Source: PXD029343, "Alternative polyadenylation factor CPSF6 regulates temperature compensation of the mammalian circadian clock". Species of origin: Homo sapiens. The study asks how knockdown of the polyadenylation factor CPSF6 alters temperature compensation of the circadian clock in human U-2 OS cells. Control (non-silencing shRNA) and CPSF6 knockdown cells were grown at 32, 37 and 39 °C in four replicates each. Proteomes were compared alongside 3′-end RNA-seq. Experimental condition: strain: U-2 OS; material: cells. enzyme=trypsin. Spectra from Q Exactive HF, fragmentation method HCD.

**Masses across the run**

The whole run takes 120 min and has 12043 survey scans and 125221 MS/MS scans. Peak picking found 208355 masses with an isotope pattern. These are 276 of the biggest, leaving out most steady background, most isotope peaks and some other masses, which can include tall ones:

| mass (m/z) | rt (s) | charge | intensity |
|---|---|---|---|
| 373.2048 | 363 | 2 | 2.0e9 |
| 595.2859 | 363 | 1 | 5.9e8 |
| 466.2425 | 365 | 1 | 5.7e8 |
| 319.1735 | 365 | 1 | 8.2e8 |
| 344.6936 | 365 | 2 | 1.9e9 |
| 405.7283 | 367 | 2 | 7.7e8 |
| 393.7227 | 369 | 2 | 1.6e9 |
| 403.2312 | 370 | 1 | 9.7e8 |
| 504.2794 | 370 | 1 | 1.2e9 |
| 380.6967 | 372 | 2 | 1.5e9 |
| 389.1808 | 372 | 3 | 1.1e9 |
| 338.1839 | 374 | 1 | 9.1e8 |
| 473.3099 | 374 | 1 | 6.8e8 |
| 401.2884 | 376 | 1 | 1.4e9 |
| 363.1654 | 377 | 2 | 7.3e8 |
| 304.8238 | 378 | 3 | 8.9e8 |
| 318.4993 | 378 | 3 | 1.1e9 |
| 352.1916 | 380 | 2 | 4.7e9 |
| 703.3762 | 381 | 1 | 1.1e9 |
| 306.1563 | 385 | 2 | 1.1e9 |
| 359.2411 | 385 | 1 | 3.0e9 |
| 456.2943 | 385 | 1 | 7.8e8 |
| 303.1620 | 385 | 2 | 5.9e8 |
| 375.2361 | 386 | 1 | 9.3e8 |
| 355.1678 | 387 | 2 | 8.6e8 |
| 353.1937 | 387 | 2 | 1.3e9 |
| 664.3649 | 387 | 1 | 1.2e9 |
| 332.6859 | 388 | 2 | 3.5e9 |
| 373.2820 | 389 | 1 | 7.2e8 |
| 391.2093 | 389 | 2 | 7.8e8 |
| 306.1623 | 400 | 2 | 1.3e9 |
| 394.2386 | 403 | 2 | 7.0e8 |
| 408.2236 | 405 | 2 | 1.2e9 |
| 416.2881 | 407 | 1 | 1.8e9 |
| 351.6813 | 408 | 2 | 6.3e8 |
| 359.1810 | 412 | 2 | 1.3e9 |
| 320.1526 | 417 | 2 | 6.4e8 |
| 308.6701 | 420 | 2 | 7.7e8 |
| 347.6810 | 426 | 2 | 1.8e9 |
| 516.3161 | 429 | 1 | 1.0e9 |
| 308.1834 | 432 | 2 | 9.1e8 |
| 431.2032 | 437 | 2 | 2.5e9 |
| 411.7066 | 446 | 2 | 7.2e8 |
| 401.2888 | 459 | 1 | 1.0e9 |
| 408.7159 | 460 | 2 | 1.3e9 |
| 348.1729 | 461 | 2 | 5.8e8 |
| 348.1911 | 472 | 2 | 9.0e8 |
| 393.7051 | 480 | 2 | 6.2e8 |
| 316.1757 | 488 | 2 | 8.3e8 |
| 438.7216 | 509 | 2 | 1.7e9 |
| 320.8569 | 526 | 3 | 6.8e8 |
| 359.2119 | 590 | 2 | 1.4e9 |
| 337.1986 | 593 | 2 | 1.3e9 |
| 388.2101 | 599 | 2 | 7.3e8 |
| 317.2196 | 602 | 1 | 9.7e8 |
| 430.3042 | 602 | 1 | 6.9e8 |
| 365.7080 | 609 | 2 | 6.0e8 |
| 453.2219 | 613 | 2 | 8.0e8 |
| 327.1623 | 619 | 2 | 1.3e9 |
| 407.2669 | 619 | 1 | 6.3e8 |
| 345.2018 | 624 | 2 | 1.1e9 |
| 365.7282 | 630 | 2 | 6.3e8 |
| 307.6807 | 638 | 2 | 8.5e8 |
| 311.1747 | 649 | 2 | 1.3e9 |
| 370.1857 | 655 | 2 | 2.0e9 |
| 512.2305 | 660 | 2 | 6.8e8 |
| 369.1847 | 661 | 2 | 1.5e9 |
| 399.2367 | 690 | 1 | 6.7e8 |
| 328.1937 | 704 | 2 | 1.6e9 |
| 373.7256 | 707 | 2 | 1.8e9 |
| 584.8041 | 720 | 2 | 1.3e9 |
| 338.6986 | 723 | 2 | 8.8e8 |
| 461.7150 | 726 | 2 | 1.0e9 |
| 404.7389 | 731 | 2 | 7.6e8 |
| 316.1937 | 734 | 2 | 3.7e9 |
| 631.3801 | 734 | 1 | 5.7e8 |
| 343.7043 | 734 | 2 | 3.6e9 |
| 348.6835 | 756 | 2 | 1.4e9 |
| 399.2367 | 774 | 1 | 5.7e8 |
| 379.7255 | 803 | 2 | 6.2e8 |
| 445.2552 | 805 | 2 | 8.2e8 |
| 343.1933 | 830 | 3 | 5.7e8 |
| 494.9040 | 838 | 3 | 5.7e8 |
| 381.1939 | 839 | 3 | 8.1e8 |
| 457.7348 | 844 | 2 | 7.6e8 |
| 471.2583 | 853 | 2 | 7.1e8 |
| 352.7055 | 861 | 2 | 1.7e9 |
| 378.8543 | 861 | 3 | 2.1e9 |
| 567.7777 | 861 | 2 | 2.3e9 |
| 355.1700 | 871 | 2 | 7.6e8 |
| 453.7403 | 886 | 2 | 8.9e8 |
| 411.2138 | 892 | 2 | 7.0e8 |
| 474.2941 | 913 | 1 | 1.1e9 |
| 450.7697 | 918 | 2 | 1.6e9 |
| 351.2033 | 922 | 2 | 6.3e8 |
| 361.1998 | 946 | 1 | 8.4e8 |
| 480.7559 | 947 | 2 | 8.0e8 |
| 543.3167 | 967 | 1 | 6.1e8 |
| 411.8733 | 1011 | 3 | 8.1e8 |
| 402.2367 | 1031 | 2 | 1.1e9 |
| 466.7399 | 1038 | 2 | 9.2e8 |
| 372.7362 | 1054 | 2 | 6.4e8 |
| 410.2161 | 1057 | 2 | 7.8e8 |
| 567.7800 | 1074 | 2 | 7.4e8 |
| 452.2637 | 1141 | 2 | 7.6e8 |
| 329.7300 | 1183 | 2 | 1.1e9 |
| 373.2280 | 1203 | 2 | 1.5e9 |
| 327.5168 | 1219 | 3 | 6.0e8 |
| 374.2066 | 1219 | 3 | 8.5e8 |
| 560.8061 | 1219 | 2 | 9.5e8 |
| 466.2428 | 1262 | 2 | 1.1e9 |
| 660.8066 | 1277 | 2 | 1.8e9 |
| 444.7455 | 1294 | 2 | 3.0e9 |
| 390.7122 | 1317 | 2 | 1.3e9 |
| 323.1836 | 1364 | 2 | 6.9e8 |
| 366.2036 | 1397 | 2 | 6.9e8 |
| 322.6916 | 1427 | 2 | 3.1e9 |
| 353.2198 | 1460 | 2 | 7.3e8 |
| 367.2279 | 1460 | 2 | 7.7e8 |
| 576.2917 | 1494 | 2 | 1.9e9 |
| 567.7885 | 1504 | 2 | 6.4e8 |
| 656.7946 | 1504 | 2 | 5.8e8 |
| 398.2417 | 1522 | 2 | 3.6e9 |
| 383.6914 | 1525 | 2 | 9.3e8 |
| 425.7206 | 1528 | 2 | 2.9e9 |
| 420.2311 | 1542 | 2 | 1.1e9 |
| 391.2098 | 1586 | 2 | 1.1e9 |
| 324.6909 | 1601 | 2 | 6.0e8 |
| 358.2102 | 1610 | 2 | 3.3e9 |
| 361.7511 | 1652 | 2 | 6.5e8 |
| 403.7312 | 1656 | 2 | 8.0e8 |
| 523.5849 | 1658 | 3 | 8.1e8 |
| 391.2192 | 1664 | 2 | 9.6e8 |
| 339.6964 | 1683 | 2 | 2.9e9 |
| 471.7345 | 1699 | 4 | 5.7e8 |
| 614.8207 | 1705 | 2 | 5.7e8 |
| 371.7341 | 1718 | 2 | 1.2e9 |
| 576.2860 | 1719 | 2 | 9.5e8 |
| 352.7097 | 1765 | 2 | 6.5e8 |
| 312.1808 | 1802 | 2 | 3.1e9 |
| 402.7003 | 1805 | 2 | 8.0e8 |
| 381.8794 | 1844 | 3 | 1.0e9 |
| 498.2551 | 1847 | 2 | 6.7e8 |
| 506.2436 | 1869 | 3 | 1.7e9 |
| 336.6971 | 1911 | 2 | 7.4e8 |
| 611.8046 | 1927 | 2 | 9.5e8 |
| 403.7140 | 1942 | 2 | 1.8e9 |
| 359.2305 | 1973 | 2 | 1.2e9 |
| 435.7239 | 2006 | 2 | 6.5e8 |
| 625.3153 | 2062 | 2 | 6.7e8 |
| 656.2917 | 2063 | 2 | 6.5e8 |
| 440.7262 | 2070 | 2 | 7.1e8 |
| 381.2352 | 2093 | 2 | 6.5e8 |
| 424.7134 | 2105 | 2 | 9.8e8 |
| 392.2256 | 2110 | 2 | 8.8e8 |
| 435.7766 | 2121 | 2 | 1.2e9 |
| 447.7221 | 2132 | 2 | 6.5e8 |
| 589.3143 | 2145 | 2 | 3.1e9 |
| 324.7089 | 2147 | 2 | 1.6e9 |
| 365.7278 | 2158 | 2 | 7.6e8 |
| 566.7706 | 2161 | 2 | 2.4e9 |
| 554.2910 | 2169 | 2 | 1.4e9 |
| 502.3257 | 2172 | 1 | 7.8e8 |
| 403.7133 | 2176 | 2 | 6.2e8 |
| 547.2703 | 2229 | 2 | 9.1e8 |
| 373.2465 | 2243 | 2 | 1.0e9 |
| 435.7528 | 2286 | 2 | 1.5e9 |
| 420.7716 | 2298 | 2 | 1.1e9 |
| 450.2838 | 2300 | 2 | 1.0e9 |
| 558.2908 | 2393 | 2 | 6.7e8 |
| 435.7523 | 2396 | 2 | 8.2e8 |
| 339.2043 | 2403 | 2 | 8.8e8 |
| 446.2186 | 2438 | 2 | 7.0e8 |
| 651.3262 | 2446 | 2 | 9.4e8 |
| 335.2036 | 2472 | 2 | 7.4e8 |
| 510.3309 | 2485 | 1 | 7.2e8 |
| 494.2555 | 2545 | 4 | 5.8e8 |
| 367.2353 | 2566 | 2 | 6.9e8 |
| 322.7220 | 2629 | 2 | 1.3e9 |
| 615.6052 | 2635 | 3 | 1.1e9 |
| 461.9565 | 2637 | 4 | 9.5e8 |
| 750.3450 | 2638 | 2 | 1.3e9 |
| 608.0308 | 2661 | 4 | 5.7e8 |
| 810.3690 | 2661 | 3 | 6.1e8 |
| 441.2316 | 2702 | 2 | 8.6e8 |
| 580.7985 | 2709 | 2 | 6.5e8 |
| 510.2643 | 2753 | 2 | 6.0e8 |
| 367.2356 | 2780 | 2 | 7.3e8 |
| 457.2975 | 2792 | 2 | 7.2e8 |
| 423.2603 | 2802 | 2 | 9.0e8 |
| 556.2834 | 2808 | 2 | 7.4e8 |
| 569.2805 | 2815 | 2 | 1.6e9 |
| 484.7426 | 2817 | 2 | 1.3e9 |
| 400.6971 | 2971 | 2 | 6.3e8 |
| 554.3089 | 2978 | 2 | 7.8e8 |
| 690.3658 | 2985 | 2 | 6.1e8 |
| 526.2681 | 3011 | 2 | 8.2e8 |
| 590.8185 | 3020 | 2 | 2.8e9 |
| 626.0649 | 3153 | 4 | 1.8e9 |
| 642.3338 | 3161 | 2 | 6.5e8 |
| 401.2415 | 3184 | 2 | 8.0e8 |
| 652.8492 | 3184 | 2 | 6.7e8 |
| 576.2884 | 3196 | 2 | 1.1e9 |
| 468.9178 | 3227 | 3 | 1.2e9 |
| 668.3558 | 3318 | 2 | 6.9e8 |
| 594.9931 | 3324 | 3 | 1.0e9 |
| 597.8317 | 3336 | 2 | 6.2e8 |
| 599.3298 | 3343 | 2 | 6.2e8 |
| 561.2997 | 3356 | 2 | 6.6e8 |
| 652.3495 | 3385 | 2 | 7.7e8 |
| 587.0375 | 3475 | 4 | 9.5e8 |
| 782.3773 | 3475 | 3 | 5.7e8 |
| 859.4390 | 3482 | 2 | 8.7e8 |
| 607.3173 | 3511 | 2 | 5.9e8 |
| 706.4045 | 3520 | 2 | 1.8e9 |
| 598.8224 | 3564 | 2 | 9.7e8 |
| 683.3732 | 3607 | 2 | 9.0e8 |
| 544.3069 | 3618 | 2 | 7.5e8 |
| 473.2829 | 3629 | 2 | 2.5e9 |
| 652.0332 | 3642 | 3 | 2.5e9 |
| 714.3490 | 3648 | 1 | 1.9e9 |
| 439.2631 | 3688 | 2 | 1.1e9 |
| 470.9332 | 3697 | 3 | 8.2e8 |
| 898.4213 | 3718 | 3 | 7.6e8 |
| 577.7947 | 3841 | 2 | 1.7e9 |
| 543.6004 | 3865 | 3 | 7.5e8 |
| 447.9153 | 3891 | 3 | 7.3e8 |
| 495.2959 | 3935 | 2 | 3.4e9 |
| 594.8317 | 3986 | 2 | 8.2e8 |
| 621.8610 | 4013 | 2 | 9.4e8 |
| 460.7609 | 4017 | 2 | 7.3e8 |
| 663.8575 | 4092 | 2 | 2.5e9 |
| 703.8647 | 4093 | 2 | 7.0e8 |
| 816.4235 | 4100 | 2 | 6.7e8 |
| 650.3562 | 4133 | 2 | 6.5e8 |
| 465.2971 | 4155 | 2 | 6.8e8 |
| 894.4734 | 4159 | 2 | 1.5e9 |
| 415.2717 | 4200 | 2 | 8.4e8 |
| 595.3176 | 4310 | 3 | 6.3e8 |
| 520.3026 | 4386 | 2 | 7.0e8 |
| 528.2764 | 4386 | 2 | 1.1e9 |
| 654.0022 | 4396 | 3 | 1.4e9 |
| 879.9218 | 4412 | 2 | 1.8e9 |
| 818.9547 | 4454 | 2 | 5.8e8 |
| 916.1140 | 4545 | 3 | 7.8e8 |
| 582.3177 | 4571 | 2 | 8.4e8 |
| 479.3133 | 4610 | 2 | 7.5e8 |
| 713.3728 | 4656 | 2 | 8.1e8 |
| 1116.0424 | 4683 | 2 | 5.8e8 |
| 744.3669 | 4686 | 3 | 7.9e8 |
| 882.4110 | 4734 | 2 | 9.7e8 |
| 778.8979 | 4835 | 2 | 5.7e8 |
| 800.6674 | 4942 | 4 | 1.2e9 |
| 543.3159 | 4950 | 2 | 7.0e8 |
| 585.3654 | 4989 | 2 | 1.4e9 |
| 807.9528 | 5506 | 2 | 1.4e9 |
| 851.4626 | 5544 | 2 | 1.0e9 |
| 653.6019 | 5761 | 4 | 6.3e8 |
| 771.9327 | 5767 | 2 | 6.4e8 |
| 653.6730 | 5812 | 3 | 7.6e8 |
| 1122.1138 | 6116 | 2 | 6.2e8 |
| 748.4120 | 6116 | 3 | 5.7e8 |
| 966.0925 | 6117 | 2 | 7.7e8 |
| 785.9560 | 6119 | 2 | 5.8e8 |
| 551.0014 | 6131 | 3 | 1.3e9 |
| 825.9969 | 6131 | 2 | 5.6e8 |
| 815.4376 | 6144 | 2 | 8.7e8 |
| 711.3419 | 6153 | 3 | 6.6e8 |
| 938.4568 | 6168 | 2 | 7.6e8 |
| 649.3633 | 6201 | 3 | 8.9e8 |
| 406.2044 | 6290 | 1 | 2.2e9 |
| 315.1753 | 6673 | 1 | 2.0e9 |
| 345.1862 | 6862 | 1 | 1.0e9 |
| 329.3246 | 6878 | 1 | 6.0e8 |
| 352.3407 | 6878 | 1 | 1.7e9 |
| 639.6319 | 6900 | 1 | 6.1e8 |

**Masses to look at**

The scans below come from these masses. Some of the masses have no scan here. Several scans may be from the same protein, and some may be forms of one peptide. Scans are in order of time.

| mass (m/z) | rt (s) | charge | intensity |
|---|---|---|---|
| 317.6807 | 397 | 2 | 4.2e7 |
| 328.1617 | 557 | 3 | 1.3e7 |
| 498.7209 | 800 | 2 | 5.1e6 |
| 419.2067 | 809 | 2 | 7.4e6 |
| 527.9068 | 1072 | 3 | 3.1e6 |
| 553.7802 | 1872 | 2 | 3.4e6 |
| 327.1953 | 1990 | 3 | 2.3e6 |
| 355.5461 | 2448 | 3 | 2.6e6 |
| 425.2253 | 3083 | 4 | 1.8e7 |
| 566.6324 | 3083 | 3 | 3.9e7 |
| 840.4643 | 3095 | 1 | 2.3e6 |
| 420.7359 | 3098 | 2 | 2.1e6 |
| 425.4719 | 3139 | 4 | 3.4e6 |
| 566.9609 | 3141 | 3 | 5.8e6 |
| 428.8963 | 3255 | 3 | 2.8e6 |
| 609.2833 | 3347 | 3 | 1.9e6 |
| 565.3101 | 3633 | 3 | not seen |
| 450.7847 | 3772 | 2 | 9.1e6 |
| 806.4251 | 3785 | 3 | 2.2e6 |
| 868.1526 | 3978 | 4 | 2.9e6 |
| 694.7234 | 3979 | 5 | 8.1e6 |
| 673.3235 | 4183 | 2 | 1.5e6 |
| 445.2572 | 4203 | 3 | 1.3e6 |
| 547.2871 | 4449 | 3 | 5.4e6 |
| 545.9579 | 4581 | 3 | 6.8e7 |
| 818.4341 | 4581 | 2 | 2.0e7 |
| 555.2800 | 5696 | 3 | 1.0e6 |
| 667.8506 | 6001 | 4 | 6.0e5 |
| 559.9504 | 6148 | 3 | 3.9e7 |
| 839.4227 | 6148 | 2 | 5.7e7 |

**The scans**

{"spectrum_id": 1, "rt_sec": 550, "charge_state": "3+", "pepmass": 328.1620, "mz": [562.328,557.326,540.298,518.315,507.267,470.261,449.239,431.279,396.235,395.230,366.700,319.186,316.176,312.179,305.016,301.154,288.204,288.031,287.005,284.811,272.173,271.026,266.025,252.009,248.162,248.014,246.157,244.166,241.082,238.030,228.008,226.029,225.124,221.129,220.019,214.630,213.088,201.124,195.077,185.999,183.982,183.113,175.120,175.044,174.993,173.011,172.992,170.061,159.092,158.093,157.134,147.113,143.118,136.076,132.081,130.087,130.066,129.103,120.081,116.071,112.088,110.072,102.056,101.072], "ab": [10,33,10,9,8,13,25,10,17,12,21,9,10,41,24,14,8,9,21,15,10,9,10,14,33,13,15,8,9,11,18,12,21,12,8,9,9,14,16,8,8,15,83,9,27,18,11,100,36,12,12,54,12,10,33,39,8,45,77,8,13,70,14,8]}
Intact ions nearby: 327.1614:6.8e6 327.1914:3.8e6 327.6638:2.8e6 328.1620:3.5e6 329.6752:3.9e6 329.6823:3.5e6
Candidate: WM[Oxidation]SLHHR (confidence 0.98)
Source protein: Platelet-activating factor acetylhydrolase IB subunit alpha1 (PAFAH1B3, Q15102)
Annotation: {"Imm-H": 110.07, "Imm-R-NH3": 112.09, "y1-NH3+": 158.09, "Imm-W": 159.09, "y1+": 175.12, "y3++": 225.12, "y2+": 312.18, "y5-H2O++": 316.18, "y3+": 449.24, "y4+": 562.33}

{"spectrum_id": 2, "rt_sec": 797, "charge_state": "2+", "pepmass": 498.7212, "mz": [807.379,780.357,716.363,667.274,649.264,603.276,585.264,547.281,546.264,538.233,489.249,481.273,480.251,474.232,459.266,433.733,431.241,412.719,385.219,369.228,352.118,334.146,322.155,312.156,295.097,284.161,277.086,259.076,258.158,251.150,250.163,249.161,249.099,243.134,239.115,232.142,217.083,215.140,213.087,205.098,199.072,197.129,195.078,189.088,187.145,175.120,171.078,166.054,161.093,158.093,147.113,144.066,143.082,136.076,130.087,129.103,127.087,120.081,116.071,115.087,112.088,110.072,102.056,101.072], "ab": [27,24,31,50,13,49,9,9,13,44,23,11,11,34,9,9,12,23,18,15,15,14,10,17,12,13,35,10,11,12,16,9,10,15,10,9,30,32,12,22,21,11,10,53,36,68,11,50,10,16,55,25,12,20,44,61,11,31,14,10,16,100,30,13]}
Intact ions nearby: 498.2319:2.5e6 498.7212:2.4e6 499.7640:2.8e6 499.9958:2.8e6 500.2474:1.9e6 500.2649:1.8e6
Candidate: DTLESEM[Oxidation]R (confidence 0.99)
Source protein: DnaJ homolog subfamily C member 13 (DNAJC13, O75165)
Annotation: {"Imm-E": 102.06, "Imm-R-NH3": 112.09, "y1-NH3+": 158.09, "y1+": 175.12, "a2+": 189.09, "b2-H2O+": 199.07, "b2+": 217.08, "y2-CH4SO+": 258.16, "b3-H2O+": 312.16, "y2+": 322.16, "y5++": 334.15, "y4-CH4SO+": 474.23, "y4+": 538.23, "y5-CH4SO+": 603.28, "y5-H2O+": 649.26, "y5+": 667.27, "y6-CH4SO+": 716.36, "y6+": 780.36}

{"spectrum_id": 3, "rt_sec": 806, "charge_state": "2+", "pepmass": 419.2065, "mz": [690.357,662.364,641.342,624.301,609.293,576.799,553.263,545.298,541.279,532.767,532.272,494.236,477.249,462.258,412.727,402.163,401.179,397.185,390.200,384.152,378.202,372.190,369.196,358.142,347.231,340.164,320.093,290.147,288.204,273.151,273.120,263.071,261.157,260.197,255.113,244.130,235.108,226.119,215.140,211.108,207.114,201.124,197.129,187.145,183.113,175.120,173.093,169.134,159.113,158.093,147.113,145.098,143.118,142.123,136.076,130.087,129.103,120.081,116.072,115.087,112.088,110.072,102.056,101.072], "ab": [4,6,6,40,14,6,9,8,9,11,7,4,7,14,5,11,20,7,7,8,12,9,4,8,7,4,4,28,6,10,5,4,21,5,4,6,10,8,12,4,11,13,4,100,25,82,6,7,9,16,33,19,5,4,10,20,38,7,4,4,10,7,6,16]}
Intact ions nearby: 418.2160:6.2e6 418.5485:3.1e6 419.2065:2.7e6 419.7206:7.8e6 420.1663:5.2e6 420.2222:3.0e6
Candidate: EVM[Oxidation]DSLK (confidence 0.99)
Source protein: Structural maintenance of chromosomes protein 4 (SMC4, Q9NTJ3)
Annotation: {"a1+": 102.06, "y1-H2O+": 129.10, "y1-NH3+": 130.09, "y1+": 147.11, "a2+": 201.12, "b2-H2O+": 211.11, "y2+": 260.20, "y3+": 347.23, "b3-H2O+": 358.14, "y4+": 462.26, "y5-CH4SO+": 545.30, "y5+": 609.29, "y6-H2O+": 690.36}

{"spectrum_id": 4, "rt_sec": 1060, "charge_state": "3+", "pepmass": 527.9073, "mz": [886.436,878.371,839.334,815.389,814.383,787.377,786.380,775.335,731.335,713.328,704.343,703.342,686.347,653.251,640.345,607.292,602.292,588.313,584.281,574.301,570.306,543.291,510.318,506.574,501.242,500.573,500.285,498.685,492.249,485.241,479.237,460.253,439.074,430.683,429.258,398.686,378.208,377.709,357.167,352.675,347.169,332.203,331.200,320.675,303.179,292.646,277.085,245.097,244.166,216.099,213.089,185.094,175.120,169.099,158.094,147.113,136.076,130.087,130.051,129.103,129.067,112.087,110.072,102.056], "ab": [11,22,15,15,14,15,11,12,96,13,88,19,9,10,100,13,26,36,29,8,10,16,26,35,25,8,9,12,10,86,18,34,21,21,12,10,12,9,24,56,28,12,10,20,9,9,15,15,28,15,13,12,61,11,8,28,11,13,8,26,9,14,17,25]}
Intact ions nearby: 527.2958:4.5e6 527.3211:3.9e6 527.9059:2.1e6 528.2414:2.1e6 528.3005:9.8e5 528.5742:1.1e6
Candidate: REGTGTEM[Oxidation]PM[Oxidation]IGDR (confidence 0.99)
Source protein: Peptidyl-prolyl cis-trans isomerase FKBP4 (FKBP4, Q02790)
Annotation: {"Imm-E": 102.06, "Imm-R-NH3": 112.09, "y1-NH3+": 158.09, "y1+": 175.12, "int GTG": 216.10, "b6-H2O++": 292.65, "y6-CH4SO++": 320.68, "y3+": 347.17, "y6++": 352.68, "b7-H2O++": 357.17, "b8-H2O++": 430.68, "y4+": 460.25, "b5+": 501.24, "parent-CH4SO+++": 506.57, "y5-CH4SO+": 543.29, "a6+": 574.30, "b6-H2O+": 584.28, "b6+": 602.29, "y5+": 607.29, "y6-CH4SO+": 640.35, "a7+": 703.34, "y6+": 704.34, "b7-H2O+": 713.33, "b7+": 731.34, "y7-CH4SO+": 787.38, "b8+": 878.37}

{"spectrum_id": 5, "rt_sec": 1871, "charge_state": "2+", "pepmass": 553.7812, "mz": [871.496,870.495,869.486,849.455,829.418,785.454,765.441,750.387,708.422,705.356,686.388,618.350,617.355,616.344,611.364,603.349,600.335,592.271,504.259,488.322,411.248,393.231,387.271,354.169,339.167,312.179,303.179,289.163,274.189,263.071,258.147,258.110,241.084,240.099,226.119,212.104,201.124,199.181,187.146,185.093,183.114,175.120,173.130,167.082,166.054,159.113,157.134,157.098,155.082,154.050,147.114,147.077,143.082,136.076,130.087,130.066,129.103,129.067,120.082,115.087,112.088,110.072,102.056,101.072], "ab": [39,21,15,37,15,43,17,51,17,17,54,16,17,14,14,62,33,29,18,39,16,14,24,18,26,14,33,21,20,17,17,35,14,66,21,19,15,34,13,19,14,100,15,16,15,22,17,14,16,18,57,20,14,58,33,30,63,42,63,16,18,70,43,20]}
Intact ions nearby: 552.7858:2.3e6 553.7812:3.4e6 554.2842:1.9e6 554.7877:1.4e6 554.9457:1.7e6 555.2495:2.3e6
Candidate: EQVM[Oxidation]DTLVR (confidence 0.99)
Source protein: Deoxyribonuclease-1-like 1 (DNASE1L1, P49184)
Annotation: {"Imm-Q": 101.07, "a1+": 102.06, "Imm-R-NH3": 112.09, "y1+": 175.12, "b2-H2O+": 240.10, "b2-NH3+": 241.08, "b2+": 258.11, "y2+": 274.19, "b3-H2O+": 339.17, "y3+": 387.27, "y4+": 488.32, "y5+": 603.35, "y6-CH4SO+": 686.39, "y6+": 750.39, "y7-CH4SO+": 785.45, "y7+": 849.46}

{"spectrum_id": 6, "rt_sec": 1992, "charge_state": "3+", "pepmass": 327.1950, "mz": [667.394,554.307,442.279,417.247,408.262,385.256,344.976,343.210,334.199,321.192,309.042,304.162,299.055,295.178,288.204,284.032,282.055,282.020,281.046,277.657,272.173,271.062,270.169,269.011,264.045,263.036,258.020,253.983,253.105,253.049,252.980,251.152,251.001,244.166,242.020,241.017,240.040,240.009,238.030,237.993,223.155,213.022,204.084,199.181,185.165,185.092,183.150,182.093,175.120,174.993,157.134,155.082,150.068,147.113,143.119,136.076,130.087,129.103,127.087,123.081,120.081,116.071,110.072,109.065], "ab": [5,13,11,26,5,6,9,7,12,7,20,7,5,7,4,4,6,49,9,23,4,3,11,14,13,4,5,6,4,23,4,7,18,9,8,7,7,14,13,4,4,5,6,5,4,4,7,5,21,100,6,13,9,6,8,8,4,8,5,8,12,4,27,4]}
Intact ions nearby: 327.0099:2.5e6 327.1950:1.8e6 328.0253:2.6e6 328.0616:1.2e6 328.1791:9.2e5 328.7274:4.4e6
Candidate: QAILHLER (confidence 0.99)
Source protein: Superkiller complex protein 2 (SKIC2, Q15477)
Annotation: {"Imm-H": 110.07, "y1+": 175.12, "b2-H2O+": 182.09, "y4++": 277.66, "b3-H2O+": 295.18, "y2+": 304.16, "parent-H2O+++": 321.19, "y5++": 334.20, "b4-H2O+": 408.26, "y3+": 417.25, "y4+": 554.31, "y5+": 667.39}

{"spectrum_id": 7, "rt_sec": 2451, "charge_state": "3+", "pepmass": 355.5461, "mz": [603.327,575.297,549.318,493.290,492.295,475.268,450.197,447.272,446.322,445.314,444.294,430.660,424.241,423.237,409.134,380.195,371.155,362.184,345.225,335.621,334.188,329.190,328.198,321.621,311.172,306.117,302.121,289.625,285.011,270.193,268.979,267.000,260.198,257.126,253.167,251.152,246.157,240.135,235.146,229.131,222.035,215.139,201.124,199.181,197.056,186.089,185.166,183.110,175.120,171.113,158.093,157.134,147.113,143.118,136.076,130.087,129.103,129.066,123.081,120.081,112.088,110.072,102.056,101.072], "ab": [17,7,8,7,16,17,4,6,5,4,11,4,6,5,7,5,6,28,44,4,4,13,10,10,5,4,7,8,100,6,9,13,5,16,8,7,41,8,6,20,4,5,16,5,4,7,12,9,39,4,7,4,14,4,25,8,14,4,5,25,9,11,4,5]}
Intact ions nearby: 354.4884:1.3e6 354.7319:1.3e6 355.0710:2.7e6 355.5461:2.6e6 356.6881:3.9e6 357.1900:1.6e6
Candidate: ELHLQVVAR (confidence 0.99)
Source protein: Conserved oligomeric Golgi complex subunit 5 (COG5, Q9UP83)
Annotation: {"Imm-Q": 101.07, "a1+": 102.06, "Imm-H": 110.07, "Imm-R-NH3": 112.09, "y1-NH3+": 158.09, "y1+": 175.12, "a2+": 215.14, "y2-NH3+": 229.13, "y2+": 246.16, "b5++": 311.17, "y3-NH3+": 328.20, "y3+": 345.23, "b3-H2O+": 362.18, "b3+": 380.20, "y4+": 444.29, "b4-H2O+": 475.27, "int LHLQ": 492.30, "b5-H2O+": 603.33}

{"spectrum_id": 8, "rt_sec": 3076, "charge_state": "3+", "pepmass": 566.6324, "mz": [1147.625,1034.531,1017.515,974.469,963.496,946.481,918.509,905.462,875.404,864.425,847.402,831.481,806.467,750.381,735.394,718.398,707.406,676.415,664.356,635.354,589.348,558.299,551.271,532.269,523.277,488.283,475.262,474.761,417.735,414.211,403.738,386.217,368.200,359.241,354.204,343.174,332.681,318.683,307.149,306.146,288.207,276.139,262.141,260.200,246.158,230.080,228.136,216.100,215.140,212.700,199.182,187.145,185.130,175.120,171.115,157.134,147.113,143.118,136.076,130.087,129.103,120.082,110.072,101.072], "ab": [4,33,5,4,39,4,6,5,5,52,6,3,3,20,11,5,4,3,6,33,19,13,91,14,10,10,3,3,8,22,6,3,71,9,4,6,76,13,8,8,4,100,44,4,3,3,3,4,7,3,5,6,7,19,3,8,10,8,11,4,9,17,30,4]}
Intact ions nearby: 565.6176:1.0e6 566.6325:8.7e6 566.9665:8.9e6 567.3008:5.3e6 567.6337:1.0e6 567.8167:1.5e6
Candidate: RGEAHLAVNDFELAR (confidence 0.99)
Source protein: Peptidyl-prolyl cis-trans isomerase FKBP4 (FKBP4, Q02790)
Annotation: {"Imm-H": 110.07, "Imm-F": 120.08, "int AV-CO": 143.12, "int LA-CO": 157.13, "int AV": 171.12, "y1+": 175.12, "int LA": 185.13, "int ND": 230.08, "y2+": 246.16, "b5++": 276.14, "b6++": 332.68, "b3+": 343.17, "y3+": 359.24, "b7++": 368.20, "a4+": 386.22, "b4+": 414.21, "b8++": 417.74, "b9++": 474.76, "b9++ M+1": 475.26, "y4+": 488.28, "a5+": 523.28, "b10++": 532.27, "b5+": 551.27, "y5+": 635.35, "b6+": 664.36, "b7+": 735.39, "y6+": 750.38, "y7-NH3+": 847.40, "y7+": 864.43, "y8+": 963.50, "y9+": 1034.53, "y10+": 1147.63}

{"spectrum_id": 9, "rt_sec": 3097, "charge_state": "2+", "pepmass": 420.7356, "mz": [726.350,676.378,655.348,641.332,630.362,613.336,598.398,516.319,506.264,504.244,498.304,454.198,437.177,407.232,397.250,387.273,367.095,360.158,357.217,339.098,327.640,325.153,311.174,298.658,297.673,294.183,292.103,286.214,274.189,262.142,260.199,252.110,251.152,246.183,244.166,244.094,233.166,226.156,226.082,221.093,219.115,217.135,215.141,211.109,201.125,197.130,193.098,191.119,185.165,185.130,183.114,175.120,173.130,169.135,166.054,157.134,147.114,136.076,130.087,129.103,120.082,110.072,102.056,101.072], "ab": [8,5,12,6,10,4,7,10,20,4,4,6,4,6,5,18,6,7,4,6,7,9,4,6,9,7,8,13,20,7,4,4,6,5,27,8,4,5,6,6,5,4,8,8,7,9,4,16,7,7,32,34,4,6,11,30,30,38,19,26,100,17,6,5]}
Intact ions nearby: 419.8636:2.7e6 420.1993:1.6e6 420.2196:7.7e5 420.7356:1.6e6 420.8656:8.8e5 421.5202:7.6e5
Candidate: [Gln->pyro-Glu]-QVNELVR (confidence 0.99)
Source protein: Platelet-activating factor acetylhydrolase IB subunit alpha1 (PAFAH1B3, Q15102)
Annotation: {"Imm-Q": 101.07, "Imm-E": 102.06, "y1+": 175.12, "a2+": 183.11, "b2-H2O+": 193.10, "b2+": 211.11, "y2+": 274.19, "b3+": 325.15, "y3+": 387.27, "b4+": 454.20, "y4-H2O+": 498.30, "y4+": 516.32, "y5-NH3+": 613.34, "y5+": 630.36}

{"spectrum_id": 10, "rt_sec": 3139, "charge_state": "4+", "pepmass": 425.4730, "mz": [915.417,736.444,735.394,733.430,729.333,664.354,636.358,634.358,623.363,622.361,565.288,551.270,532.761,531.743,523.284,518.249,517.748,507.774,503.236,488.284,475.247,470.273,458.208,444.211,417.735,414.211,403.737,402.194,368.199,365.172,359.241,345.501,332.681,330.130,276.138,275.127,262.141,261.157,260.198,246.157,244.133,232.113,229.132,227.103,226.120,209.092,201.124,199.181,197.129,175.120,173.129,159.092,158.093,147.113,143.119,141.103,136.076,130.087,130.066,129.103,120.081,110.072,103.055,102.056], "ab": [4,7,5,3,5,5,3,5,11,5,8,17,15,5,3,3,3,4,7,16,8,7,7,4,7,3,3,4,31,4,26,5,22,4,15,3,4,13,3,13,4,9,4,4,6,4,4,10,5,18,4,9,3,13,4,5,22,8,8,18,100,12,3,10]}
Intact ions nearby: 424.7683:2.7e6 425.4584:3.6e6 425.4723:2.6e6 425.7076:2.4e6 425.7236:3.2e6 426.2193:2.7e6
Against scan 8, this peptide measures about 0.99 Da heavier. Shared peaks include scan 8's b6++, b7+, b7++, b8++, y1+, y2+, y3+ and y4+. Moved by the same mass, divided by the ion's charge: that scan's b9++ to 475.25, b10++ to 532.76.
Candidate: RGEAHLAVN[Deamidated]DFELAR (confidence 0.98)
Source protein: Peptidyl-prolyl cis-trans isomerase FKBP4 (FKBP4, Q02790)
Annotation: {"Imm-E": 102.06, "Imm-H": 110.07, "Imm-F": 120.08, "y1-NH3+": 158.09, "y1+": 175.12, "y2-NH3+": 229.13, "y2+": 246.16, "b5++": 276.14, "int VN[Deamidated]D": 330.13, "b6++": 332.68, "y3+": 359.24, "b7++": 368.20, "b4+": 414.21, "b8++": 417.74, "y4-H2O+": 470.27, "b9++": 475.25, "y4+": 488.28, "b10++": 532.76, "b5+": 551.27, "a6+": 636.36, "b6+": 664.35, "b7+": 735.39}

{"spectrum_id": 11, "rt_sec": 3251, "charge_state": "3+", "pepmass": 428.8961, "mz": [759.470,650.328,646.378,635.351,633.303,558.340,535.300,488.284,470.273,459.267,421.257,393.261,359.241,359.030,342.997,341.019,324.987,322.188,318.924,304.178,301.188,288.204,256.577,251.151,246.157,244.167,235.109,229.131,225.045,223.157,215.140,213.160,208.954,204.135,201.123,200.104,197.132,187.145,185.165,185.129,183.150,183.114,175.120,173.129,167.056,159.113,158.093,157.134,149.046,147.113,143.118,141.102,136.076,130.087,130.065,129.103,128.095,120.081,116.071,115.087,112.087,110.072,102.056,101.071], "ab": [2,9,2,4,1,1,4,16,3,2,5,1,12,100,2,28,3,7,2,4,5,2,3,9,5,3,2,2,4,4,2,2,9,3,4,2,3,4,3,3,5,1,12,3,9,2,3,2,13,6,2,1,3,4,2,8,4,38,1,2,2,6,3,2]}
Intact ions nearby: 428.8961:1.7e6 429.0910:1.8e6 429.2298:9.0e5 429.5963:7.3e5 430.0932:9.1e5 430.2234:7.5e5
Compared with scan 8, this peptide measures about 413.21 Da lighter. Shared peaks include that scan's y1+, y2+, y3+, y4+ and y5+. Moved by the same mass: that scan's b6+ to 251.15 (b2+ here), b7+ to 322.19 (b3+ here).
Candidate: HLAVNDFELAR (confidence 0.99)
Source protein: Peptidyl-prolyl cis-trans isomerase FKBP4 (FKBP4, Q02790)
Annotation: {"Imm-E": 102.06, "Imm-H": 110.07, "Imm-R-NH3": 112.09, "Imm-F": 120.08, "y1-NH3+": 158.09, "y1+": 175.12, "a2+": 223.16, "y2-NH3+": 229.13, "y2+": 246.16, "b2+": 251.15, "b3-H2O+": 304.18, "b3+": 322.19, "y3+": 359.24, "a4+": 393.26, "b4+": 421.26, "y4-H2O+": 470.27, "y4+": 488.28, "b5+": 535.30, "b6-NH3+": 633.30, "y5+": 635.35, "b6+": 650.33}

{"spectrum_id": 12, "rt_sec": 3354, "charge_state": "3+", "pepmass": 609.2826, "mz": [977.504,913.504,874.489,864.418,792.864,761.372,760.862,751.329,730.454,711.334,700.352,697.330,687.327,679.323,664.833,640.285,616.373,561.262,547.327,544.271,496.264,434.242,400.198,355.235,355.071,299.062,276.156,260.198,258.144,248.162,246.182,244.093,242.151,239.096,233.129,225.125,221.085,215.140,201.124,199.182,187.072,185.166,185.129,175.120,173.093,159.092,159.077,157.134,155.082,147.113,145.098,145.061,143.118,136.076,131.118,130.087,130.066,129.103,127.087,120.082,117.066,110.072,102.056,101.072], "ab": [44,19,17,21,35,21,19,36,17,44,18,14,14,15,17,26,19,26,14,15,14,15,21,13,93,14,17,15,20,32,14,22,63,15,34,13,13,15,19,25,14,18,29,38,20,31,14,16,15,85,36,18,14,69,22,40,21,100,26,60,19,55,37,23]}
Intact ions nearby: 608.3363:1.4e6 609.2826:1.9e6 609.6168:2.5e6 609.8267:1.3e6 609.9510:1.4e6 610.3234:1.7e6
Candidate: SGPYGFHEM[Oxidation]QELWTK (confidence 0.99)
Source protein: DnaJ homolog subfamily C member 13 (DNAJC13, O75165)
Annotation: {"Imm-Q": 101.07, "Imm-E": 102.06, "Imm-H": 110.07, "a2+": 117.07, "Imm-F": 120.08, "y1-H2O+": 129.10, "y1-NH3+": 130.09, "Imm-Y": 136.08, "b2+": 145.06, "y1+": 147.11, "Imm-W": 159.09, "y2+": 248.16, "y3+": 434.24, "y4+": 547.33, "y13+++": 561.26, "y11++": 711.33, "y12-CH4SO++": 760.86, "y12++": 792.86}

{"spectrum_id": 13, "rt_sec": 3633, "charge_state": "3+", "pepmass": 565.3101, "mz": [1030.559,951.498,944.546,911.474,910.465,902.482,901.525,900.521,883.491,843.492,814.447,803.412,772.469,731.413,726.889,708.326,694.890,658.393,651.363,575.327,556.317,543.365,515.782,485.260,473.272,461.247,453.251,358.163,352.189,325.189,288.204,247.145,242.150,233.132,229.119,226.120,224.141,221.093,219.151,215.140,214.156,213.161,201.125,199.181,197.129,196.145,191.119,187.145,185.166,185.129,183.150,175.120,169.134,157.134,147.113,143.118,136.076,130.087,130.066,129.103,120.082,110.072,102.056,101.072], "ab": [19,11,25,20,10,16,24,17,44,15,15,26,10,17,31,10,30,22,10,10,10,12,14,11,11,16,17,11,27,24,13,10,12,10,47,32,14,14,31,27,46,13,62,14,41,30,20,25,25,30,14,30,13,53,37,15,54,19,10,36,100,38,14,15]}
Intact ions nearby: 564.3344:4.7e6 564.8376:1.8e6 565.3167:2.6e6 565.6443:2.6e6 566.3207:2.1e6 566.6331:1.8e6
Candidate: QLPQVLHM[Oxidation]SELLNR (confidence 0.60)
Source protein: Superkiller complex protein 2 (SKIC2, Q15477), if the peptide is right
Annotation: {"a1+": 101.07, "Imm-E": 102.06, "Imm-H": 110.07, "y1+": 175.12, "a2+": 214.16, "b2-H2O+": 224.14, "b2+": 242.15, "y12-CH4SO++": 694.89, "y12++": 726.89, "y6+": 731.41, "y7-CH4SO+": 814.45, "y8-CH4SO+": 951.50}

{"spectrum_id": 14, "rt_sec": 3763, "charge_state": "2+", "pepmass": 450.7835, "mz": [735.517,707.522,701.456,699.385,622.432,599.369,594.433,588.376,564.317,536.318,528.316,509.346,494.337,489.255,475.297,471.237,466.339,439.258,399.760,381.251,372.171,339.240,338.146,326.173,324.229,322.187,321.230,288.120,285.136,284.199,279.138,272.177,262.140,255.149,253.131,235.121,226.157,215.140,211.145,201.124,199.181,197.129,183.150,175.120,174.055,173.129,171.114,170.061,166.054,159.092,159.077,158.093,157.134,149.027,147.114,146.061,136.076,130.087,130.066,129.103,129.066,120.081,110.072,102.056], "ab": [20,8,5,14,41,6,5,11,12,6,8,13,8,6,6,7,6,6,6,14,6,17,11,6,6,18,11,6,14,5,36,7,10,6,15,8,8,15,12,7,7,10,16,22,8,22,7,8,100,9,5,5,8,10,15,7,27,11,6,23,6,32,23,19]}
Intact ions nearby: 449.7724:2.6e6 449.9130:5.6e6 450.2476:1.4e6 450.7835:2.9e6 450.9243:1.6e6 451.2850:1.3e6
Candidate: KPIIGILM[Oxidation] (confidence 0.99)
Source protein: Gamma-glutamyl hydrolase (GGH, Q92820)
Annotation: {"y1-CH4SO+": 102.06, "y1+": 166.05, "y2-CH4SO+": 215.14, "b2+": 226.16, "y2+": 279.14, "int IIG": 284.20, "b3-H2O+": 321.23, "int PII": 324.23, "b3+": 339.24, "int PIIG": 381.25, "int PIIGI": 494.34, "b5+": 509.35, "a6+": 594.43, "b6+": 622.43, "a7+": 707.52, "b7+": 735.52}

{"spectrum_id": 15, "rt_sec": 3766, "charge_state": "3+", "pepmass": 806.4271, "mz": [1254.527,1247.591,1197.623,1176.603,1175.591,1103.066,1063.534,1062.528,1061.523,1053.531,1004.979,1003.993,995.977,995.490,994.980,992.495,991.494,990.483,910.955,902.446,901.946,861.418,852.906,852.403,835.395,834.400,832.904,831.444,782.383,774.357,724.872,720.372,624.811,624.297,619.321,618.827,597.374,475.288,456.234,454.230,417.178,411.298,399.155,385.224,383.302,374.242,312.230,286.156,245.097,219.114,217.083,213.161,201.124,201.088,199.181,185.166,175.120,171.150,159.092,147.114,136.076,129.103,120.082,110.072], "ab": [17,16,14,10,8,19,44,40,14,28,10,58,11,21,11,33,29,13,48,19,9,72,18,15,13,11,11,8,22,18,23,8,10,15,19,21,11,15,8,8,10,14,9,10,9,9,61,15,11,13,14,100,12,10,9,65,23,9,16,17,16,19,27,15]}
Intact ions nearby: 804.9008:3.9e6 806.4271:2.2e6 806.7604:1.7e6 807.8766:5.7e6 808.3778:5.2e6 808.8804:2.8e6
Candidate: IVVVWVGTN[Deamidated]NHGHTAEQVTGGIK (confidence 0.85) or IVVVWVGTNN[Deamidated]HGHTAEQVTGGIK (confidence 0.15)
Source protein: Platelet-activating factor acetylhydrolase IB subunit alpha1 (PAFAH1B3, Q15102)
Annotation (top candidate): {"Imm-H": 110.07, "y1-H2O+": 129.10, "y1+": 147.11, "Imm-W": 159.09, "a2+": 185.17, "int AE": 201.09, "int VT": 201.12, "b2+": 213.16, "int TN[Deamidated]": 217.08, "int VW": 286.16, "b3+": 312.23, "y4+": 374.24, "a4+": 383.30, "int VVW": 385.22, "b4+": 411.30, "y5+": 475.29, "b5+": 597.37, "y14++": 724.87, "y15++": 782.38, "y16++": 832.90, "y17-H2O++": 852.40, "y17-NH3++": 852.91, "y17++": 861.42, "y18-H2O++": 901.95, "y18-NH3++": 902.45, "y18++": 910.96, "y19-H2O++": 994.98, "y19-NH3++": 995.49, "y19++": 1003.99, "y20++": 1053.53, "y21++": 1103.07, "y12+": 1197.62}

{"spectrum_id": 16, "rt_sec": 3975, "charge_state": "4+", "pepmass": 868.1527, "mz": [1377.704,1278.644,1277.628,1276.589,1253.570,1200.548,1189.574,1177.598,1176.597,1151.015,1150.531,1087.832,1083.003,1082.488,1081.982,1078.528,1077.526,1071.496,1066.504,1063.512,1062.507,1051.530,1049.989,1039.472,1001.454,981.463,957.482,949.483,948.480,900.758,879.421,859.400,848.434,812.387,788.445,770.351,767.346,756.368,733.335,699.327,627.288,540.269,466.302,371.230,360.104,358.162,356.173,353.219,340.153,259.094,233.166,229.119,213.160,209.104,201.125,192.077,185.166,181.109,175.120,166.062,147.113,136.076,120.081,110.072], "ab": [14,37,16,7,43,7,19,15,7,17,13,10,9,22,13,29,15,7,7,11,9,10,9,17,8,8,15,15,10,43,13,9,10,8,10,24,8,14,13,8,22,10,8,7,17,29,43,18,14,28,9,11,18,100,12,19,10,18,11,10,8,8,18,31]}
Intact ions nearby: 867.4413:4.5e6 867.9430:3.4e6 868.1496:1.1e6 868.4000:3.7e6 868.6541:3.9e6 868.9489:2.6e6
Candidate: AHFLDADPGFVHSDGTISHHDM[Oxidation]YDYLHLSR (confidence 0.90)
Source protein: Platelet-activating factor acetylhydrolase IB subunit alpha1 (PAFAH1B3, Q15102)
Annotation: {"Imm-H": 110.07, "Imm-F": 120.08, "Imm-Y": 136.08, "y1+": 175.12, "a2+": 181.11, "b2+": 209.10, "b3+": 356.17, "y11++": 733.34, "y19+++": 767.35, "b7+": 770.35, "y6+": 788.45, "y23+++": 900.76, "y18-CH4SO++": 1049.99, "b10+": 1071.50, "y18++": 1081.98, "y18++ M+1": 1082.49, "y28+++": 1087.83}
Probably mixed in: EEVVTVETWQEGSLK, charge 2, m/z 867.44; its peaks: y1+ 147.11, b2+ 259.09, b3+ 358.16, y8+ 948.48, y9+ 1077.53, y10+ 1176.60

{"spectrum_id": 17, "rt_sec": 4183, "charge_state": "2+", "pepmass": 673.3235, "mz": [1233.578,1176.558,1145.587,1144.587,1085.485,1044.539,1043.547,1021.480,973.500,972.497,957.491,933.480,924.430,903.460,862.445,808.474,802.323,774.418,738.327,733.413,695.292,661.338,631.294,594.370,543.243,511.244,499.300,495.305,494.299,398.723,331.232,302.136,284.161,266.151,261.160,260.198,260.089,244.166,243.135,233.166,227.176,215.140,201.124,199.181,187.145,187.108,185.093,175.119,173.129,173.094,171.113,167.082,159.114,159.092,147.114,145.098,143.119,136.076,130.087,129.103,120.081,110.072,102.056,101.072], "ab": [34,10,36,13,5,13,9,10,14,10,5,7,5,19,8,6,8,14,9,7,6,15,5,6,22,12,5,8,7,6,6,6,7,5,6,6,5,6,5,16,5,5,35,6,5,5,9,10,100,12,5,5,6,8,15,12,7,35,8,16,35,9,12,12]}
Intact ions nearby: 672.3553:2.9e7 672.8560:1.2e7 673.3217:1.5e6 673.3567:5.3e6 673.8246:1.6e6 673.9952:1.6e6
Candidate: FLPSVFM[Oxidation]DAM[Oxidation]R (confidence 0.90)
Source protein: DnaJ homolog subfamily C member 13 (DNAJC13, O75165)
Annotation: {"Imm-F": 120.08, "y1+": 175.12, "a2+": 233.17, "b2+": 261.16, "y9-CH4SO++": 511.24, "y9++": 543.24, "y6-CH4SO+": 738.33, "b7-CH4SO+": 774.42, "y6+": 802.32, "y8-CH4SO+": 924.43, "y9-CH4SO+": 1021.48, "y9+": 1085.49}

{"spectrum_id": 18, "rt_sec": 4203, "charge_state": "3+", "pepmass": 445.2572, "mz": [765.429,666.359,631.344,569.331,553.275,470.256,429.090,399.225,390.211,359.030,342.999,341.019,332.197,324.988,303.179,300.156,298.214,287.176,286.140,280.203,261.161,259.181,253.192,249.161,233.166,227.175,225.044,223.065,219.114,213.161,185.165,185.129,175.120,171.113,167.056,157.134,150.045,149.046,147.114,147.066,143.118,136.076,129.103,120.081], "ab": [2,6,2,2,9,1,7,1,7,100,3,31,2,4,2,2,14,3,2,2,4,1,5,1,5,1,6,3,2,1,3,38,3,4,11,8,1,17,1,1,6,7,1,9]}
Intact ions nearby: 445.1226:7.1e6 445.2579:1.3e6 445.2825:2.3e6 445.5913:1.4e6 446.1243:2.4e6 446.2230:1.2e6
Candidate: unknown

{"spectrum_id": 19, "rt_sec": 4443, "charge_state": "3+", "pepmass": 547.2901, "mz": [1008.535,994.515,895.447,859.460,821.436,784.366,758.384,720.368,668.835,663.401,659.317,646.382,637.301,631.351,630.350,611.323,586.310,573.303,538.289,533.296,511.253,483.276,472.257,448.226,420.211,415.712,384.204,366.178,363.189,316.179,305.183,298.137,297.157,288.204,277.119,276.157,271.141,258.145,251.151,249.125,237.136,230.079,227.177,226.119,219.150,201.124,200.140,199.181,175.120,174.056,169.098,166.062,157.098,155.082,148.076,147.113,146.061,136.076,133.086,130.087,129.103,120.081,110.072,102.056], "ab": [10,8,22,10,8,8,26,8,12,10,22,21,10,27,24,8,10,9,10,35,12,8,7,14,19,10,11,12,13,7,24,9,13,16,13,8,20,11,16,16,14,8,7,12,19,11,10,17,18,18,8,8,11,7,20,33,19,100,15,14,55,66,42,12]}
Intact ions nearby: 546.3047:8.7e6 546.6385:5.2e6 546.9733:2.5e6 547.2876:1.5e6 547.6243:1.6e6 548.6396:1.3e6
Candidate: VFVHYTGW[Trp->Kynurenin]LLDGTK (confidence 0.85)
Source protein: Peptidyl-prolyl cis-trans isomerase FKBP4 (FKBP4, Q02790)
Annotation: {"Imm-H": 110.07, "Imm-F": 120.08, "y1-H2O+": 129.10, "y1-NH3+": 130.09, "Imm-Y": 136.08, "y1+": 147.11, "a2+": 219.15, "y5-H2O++": 258.15, "y3+": 305.18, "int FVH": 384.20, "y4+": 420.21, "b4+": 483.28, "y5+": 533.30, "y6+": 646.38}

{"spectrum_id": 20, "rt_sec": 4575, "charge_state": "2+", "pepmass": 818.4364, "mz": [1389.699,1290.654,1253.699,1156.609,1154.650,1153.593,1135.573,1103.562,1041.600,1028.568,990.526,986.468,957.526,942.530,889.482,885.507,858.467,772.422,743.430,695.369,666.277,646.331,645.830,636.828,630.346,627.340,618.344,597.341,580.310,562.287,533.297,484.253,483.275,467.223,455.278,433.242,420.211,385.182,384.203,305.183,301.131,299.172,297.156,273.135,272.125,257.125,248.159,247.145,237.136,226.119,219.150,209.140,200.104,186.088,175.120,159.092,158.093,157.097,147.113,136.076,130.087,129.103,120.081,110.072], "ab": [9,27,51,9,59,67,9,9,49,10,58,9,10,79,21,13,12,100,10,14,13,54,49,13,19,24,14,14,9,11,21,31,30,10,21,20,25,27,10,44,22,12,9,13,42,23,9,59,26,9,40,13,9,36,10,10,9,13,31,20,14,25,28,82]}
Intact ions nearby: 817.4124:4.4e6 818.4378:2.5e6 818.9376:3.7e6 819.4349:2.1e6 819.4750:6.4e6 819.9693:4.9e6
Compared with scan 19, the neutral mass is about 3.99 Da lighter. Recurring here: scan 19's b4+, y1+, y3+, y4+ and y5+.
Candidate: VFVHYTGWLLDGTK (confidence 0.99)
Source protein: Peptidyl-prolyl cis-trans isomerase FKBP4 (FKBP4, Q02790)
Annotation: {"Imm-H": 110.07, "Imm-F": 120.08, "y1-H2O+": 129.10, "y1-NH3+": 130.09, "Imm-Y": 136.08, "y1+": 147.11, "Imm-W": 159.09, "int VH-CO": 209.14, "a2+": 219.15, "int VH": 237.14, "b2+": 247.15, "y2+": 248.16, "int HY-CO": 273.14, "int HY": 301.13, "y3+": 305.18, "int FVH": 384.20, "y4+": 420.21, "a4+": 455.28, "b4+": 483.28, "y5+": 533.30, "a5+": 618.34, "y11-H2O++": 636.83, "y11++": 645.83, "b5+": 646.33, "y12++": 695.37, "y8+": 889.48, "y9+": 990.53, "b9+": 1103.56, "y10-H2O+": 1135.57, "y10+": 1153.59, "y11+": 1290.65}

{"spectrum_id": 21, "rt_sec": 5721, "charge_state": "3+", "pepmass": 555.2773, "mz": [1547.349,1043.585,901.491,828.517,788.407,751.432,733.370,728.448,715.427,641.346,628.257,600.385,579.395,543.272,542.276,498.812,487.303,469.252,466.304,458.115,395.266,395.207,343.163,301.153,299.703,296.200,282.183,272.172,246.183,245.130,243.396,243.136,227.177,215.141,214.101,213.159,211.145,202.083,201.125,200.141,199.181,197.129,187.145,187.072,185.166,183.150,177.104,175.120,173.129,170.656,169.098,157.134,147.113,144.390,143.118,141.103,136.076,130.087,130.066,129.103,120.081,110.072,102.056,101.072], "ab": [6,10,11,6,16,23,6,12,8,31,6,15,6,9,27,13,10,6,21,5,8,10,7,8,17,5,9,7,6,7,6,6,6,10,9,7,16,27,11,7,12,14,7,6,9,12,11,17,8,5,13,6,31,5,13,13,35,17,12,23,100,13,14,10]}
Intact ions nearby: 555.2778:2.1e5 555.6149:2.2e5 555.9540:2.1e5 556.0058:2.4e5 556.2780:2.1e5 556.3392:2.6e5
Candidate: SNVIDSM[Oxidation]LFVFGYR (confidence 0.99)
Source protein: Structural maintenance of chromosomes protein 4 (SMC4, Q9NTJ3)
Annotation: {"Imm-F": 120.08, "Imm-Y": 136.08, "y1+": 175.12, "b2+": 202.08, "b3+": 301.15, "y3+": 395.21, "y4+": 542.28, "y5+": 641.35, "y6+": 788.41, "y7+": 901.49}

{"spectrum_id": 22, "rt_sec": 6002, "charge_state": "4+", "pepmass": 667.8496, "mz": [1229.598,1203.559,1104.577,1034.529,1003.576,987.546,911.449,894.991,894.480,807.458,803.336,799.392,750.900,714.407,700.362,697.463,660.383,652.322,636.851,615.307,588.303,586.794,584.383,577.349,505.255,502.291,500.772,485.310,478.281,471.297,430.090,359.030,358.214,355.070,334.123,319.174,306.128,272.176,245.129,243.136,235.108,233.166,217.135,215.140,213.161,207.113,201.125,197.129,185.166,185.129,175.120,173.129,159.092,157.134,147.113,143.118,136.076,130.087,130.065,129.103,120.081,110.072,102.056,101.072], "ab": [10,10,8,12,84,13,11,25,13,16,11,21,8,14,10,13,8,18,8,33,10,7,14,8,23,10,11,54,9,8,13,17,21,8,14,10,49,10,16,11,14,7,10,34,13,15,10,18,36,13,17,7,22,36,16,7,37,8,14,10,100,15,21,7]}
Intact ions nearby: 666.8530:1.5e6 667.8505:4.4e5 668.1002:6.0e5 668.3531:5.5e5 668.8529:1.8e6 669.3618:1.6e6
Candidate: ELFSPLHALNFGIGGDGTQHVLW[Trp->Kynurenin]R (confidence 0.40)
Source protein: Platelet-activating factor acetylhydrolase IB subunit alpha1 (PAFAH1B3, Q15102), if the peptide is right
Annotation: {"Imm-Q": 101.07, "a1+": 102.06, "Imm-H": 110.07, "Imm-F": 120.08, "Imm-W": 159.09, "y1+": 175.12, "a2+": 215.14, "b2+": 243.14, "y3+": 478.28, "y8++": 500.77, "y4+": 577.35, "y10++": 586.79, "y11++": 615.31, "y13++": 700.36, "y5+": 714.41, "b10-H2O+": 1104.58, "y11+": 1229.60}

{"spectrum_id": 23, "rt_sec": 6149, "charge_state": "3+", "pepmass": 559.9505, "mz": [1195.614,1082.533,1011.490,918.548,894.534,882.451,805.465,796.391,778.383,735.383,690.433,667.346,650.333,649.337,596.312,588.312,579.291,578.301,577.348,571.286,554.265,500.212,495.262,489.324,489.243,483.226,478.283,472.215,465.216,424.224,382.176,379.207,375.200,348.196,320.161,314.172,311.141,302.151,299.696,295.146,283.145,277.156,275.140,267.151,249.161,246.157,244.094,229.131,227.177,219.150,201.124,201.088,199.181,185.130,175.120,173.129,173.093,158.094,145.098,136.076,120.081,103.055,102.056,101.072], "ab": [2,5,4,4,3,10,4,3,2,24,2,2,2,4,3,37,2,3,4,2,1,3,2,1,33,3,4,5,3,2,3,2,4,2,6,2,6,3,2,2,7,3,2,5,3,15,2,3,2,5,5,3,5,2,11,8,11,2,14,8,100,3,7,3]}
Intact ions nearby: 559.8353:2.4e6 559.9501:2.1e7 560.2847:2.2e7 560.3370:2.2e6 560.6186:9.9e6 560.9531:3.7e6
Candidate: TAFYLAEFFVNEAR (confidence 0.99)
Source protein: Gamma-glutamyl hydrolase (GGH, Q92820)
Annotation: {"Imm-E": 102.06, "Imm-F": 120.08, "Imm-Y": 136.08, "a2+": 145.10, "y1-NH3+": 158.09, "b2+": 173.09, "y1+": 175.12, "int LA": 185.13, "int AE": 201.09, "y2-NH3+": 229.13, "int NE": 244.09, "y2+": 246.16, "int YL-CO": 249.16, "int FF-CO": 267.15, "int YL": 277.16, "int FY-CO": 283.15, "int FF": 295.15, "b3-H2O+": 302.15, "int FY": 311.14, "int LAE": 314.17, "b3+": 320.16, "int YLA": 348.20, "y3+": 375.20, "int AFY": 382.18, "int FYL": 424.22, "b4-H2O+": 465.22, "y4-NH3+": 472.22, "b4+": 483.23, "y4+": 489.24, "int AFYL": 495.26, "y5-NH3+": 571.29, "b5-H2O+": 578.30, "y5+": 588.31, "b5+": 596.31, "b6-H2O+": 649.34, "b6+": 667.35, "y6+": 735.38, "b7-H2O+": 778.38, "b7+": 796.39, "y7+": 882.45, "y8+": 1011.49, "y9+": 1082.53, "y10+": 1195.61}

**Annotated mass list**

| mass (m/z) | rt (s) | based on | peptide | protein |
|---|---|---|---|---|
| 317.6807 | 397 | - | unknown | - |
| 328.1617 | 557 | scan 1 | WM[Oxidation]SLHHR | PAFAH1B3 |
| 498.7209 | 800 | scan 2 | DTLESEM[Oxidation]R | DNAJC13 |
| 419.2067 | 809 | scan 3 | EVM[Oxidation]DSLK | SMC4 |
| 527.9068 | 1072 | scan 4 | REGTGTEM[Oxidation]PM[Oxidation]IGDR | FKBP4 |
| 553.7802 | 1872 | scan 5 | EQVM[Oxidation]DTLVR | DNASE1L1 |
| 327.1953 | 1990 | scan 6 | QAILHLER | SKIC2 |
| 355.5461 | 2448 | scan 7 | ELHLQVVAR | COG5 |
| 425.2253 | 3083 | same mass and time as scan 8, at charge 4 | RGEAHLAVNDFELAR | FKBP4 |
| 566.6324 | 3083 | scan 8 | RGEAHLAVNDFELAR | FKBP4 |
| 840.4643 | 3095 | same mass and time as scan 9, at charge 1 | [Gln->pyro-Glu]-QVNELVR | PAFAH1B3 |
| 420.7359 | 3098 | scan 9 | [Gln->pyro-Glu]-QVNELVR | PAFAH1B3 |
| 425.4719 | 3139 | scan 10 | RGEAHLAVN[Deamidated]DFELAR | FKBP4 |
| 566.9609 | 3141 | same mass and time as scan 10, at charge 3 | RGEAHLAVN[Deamidated]DFELAR | FKBP4 |
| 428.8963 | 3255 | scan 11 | HLAVNDFELAR | FKBP4 |
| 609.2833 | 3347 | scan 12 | SGPYGFHEM[Oxidation]QELWTK | DNAJC13 |
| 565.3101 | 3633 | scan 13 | QLPQVLHM[Oxidation]SELLNR (uncertain) | SKIC2, if the peptide is right |
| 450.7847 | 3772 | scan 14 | KPIIGILM[Oxidation] | GGH |
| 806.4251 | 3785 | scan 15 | IVVVWVGTN[Deamidated]NHGHTAEQVTGGIK (site uncertain) | PAFAH1B3 |
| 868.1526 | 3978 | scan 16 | AHFLDADPGFVHSDGTISHHDM[Oxidation]YDYLHLSR | PAFAH1B3 |
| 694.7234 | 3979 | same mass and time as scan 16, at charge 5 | AHFLDADPGFVHSDGTISHHDM[Oxidation]YDYLHLSR | PAFAH1B3 |
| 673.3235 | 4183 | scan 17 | FLPSVFM[Oxidation]DAM[Oxidation]R | DNAJC13 |
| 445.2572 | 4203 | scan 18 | unknown | - |
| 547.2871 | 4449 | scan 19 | VFVHYTGW[Trp->Kynurenin]LLDGTK | FKBP4 |
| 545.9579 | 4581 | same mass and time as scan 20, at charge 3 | VFVHYTGWLLDGTK | FKBP4 |
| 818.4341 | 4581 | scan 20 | VFVHYTGWLLDGTK | FKBP4 |
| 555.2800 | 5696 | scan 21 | SNVIDSM[Oxidation]LFVFGYR | SMC4 |
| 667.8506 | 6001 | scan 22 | ELFSPLHALNFGIGGDGTQHVLW[Trp->Kynurenin]R (only a guess) | PAFAH1B3, if the peptide is right |
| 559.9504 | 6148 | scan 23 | TAFYLAEFFVNEAR | GGH |
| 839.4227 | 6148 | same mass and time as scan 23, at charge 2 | TAFYLAEFFVNEAR | GGH |

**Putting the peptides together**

- Scans 1, 9, 15 and 16: 4 peptides of Platelet-activating factor acetylhydrolase IB subunit alpha1 (PAFAH1B3, Q15102). These scans cover residues 23-29, 96-118, 154-160 and 169-198 of its 231 residues. Scan 22 may belong here too.
- Scans 2, 12 and 17: 3 peptides of DnaJ homolog subfamily C member 13 (DNAJC13, O75165). These scans cover residues 786-793, 986-1000 and 1899-1909 of its 2243 residues.
- Scans 3 and 21: 2 peptides of Structural maintenance of chromosomes protein 4 (SMC4, Q9NTJ3). These scans cover residues 120-133 and 462-468 of its 1288 residues.
- Scans 4, 8, 10, 11, 19 and 20: 4 peptides of Peptidyl-prolyl cis-trans isomerase FKBP4 (FKBP4, Q02790). These scans cover residues 39-66 and 359-373 of its 459 residues.
- Scans 14 and 23: 2 peptides of Gamma-glutamyl hydrolase (GGH, Q92820). These scans cover residues 33-40 and 267-280 of its 318 residues.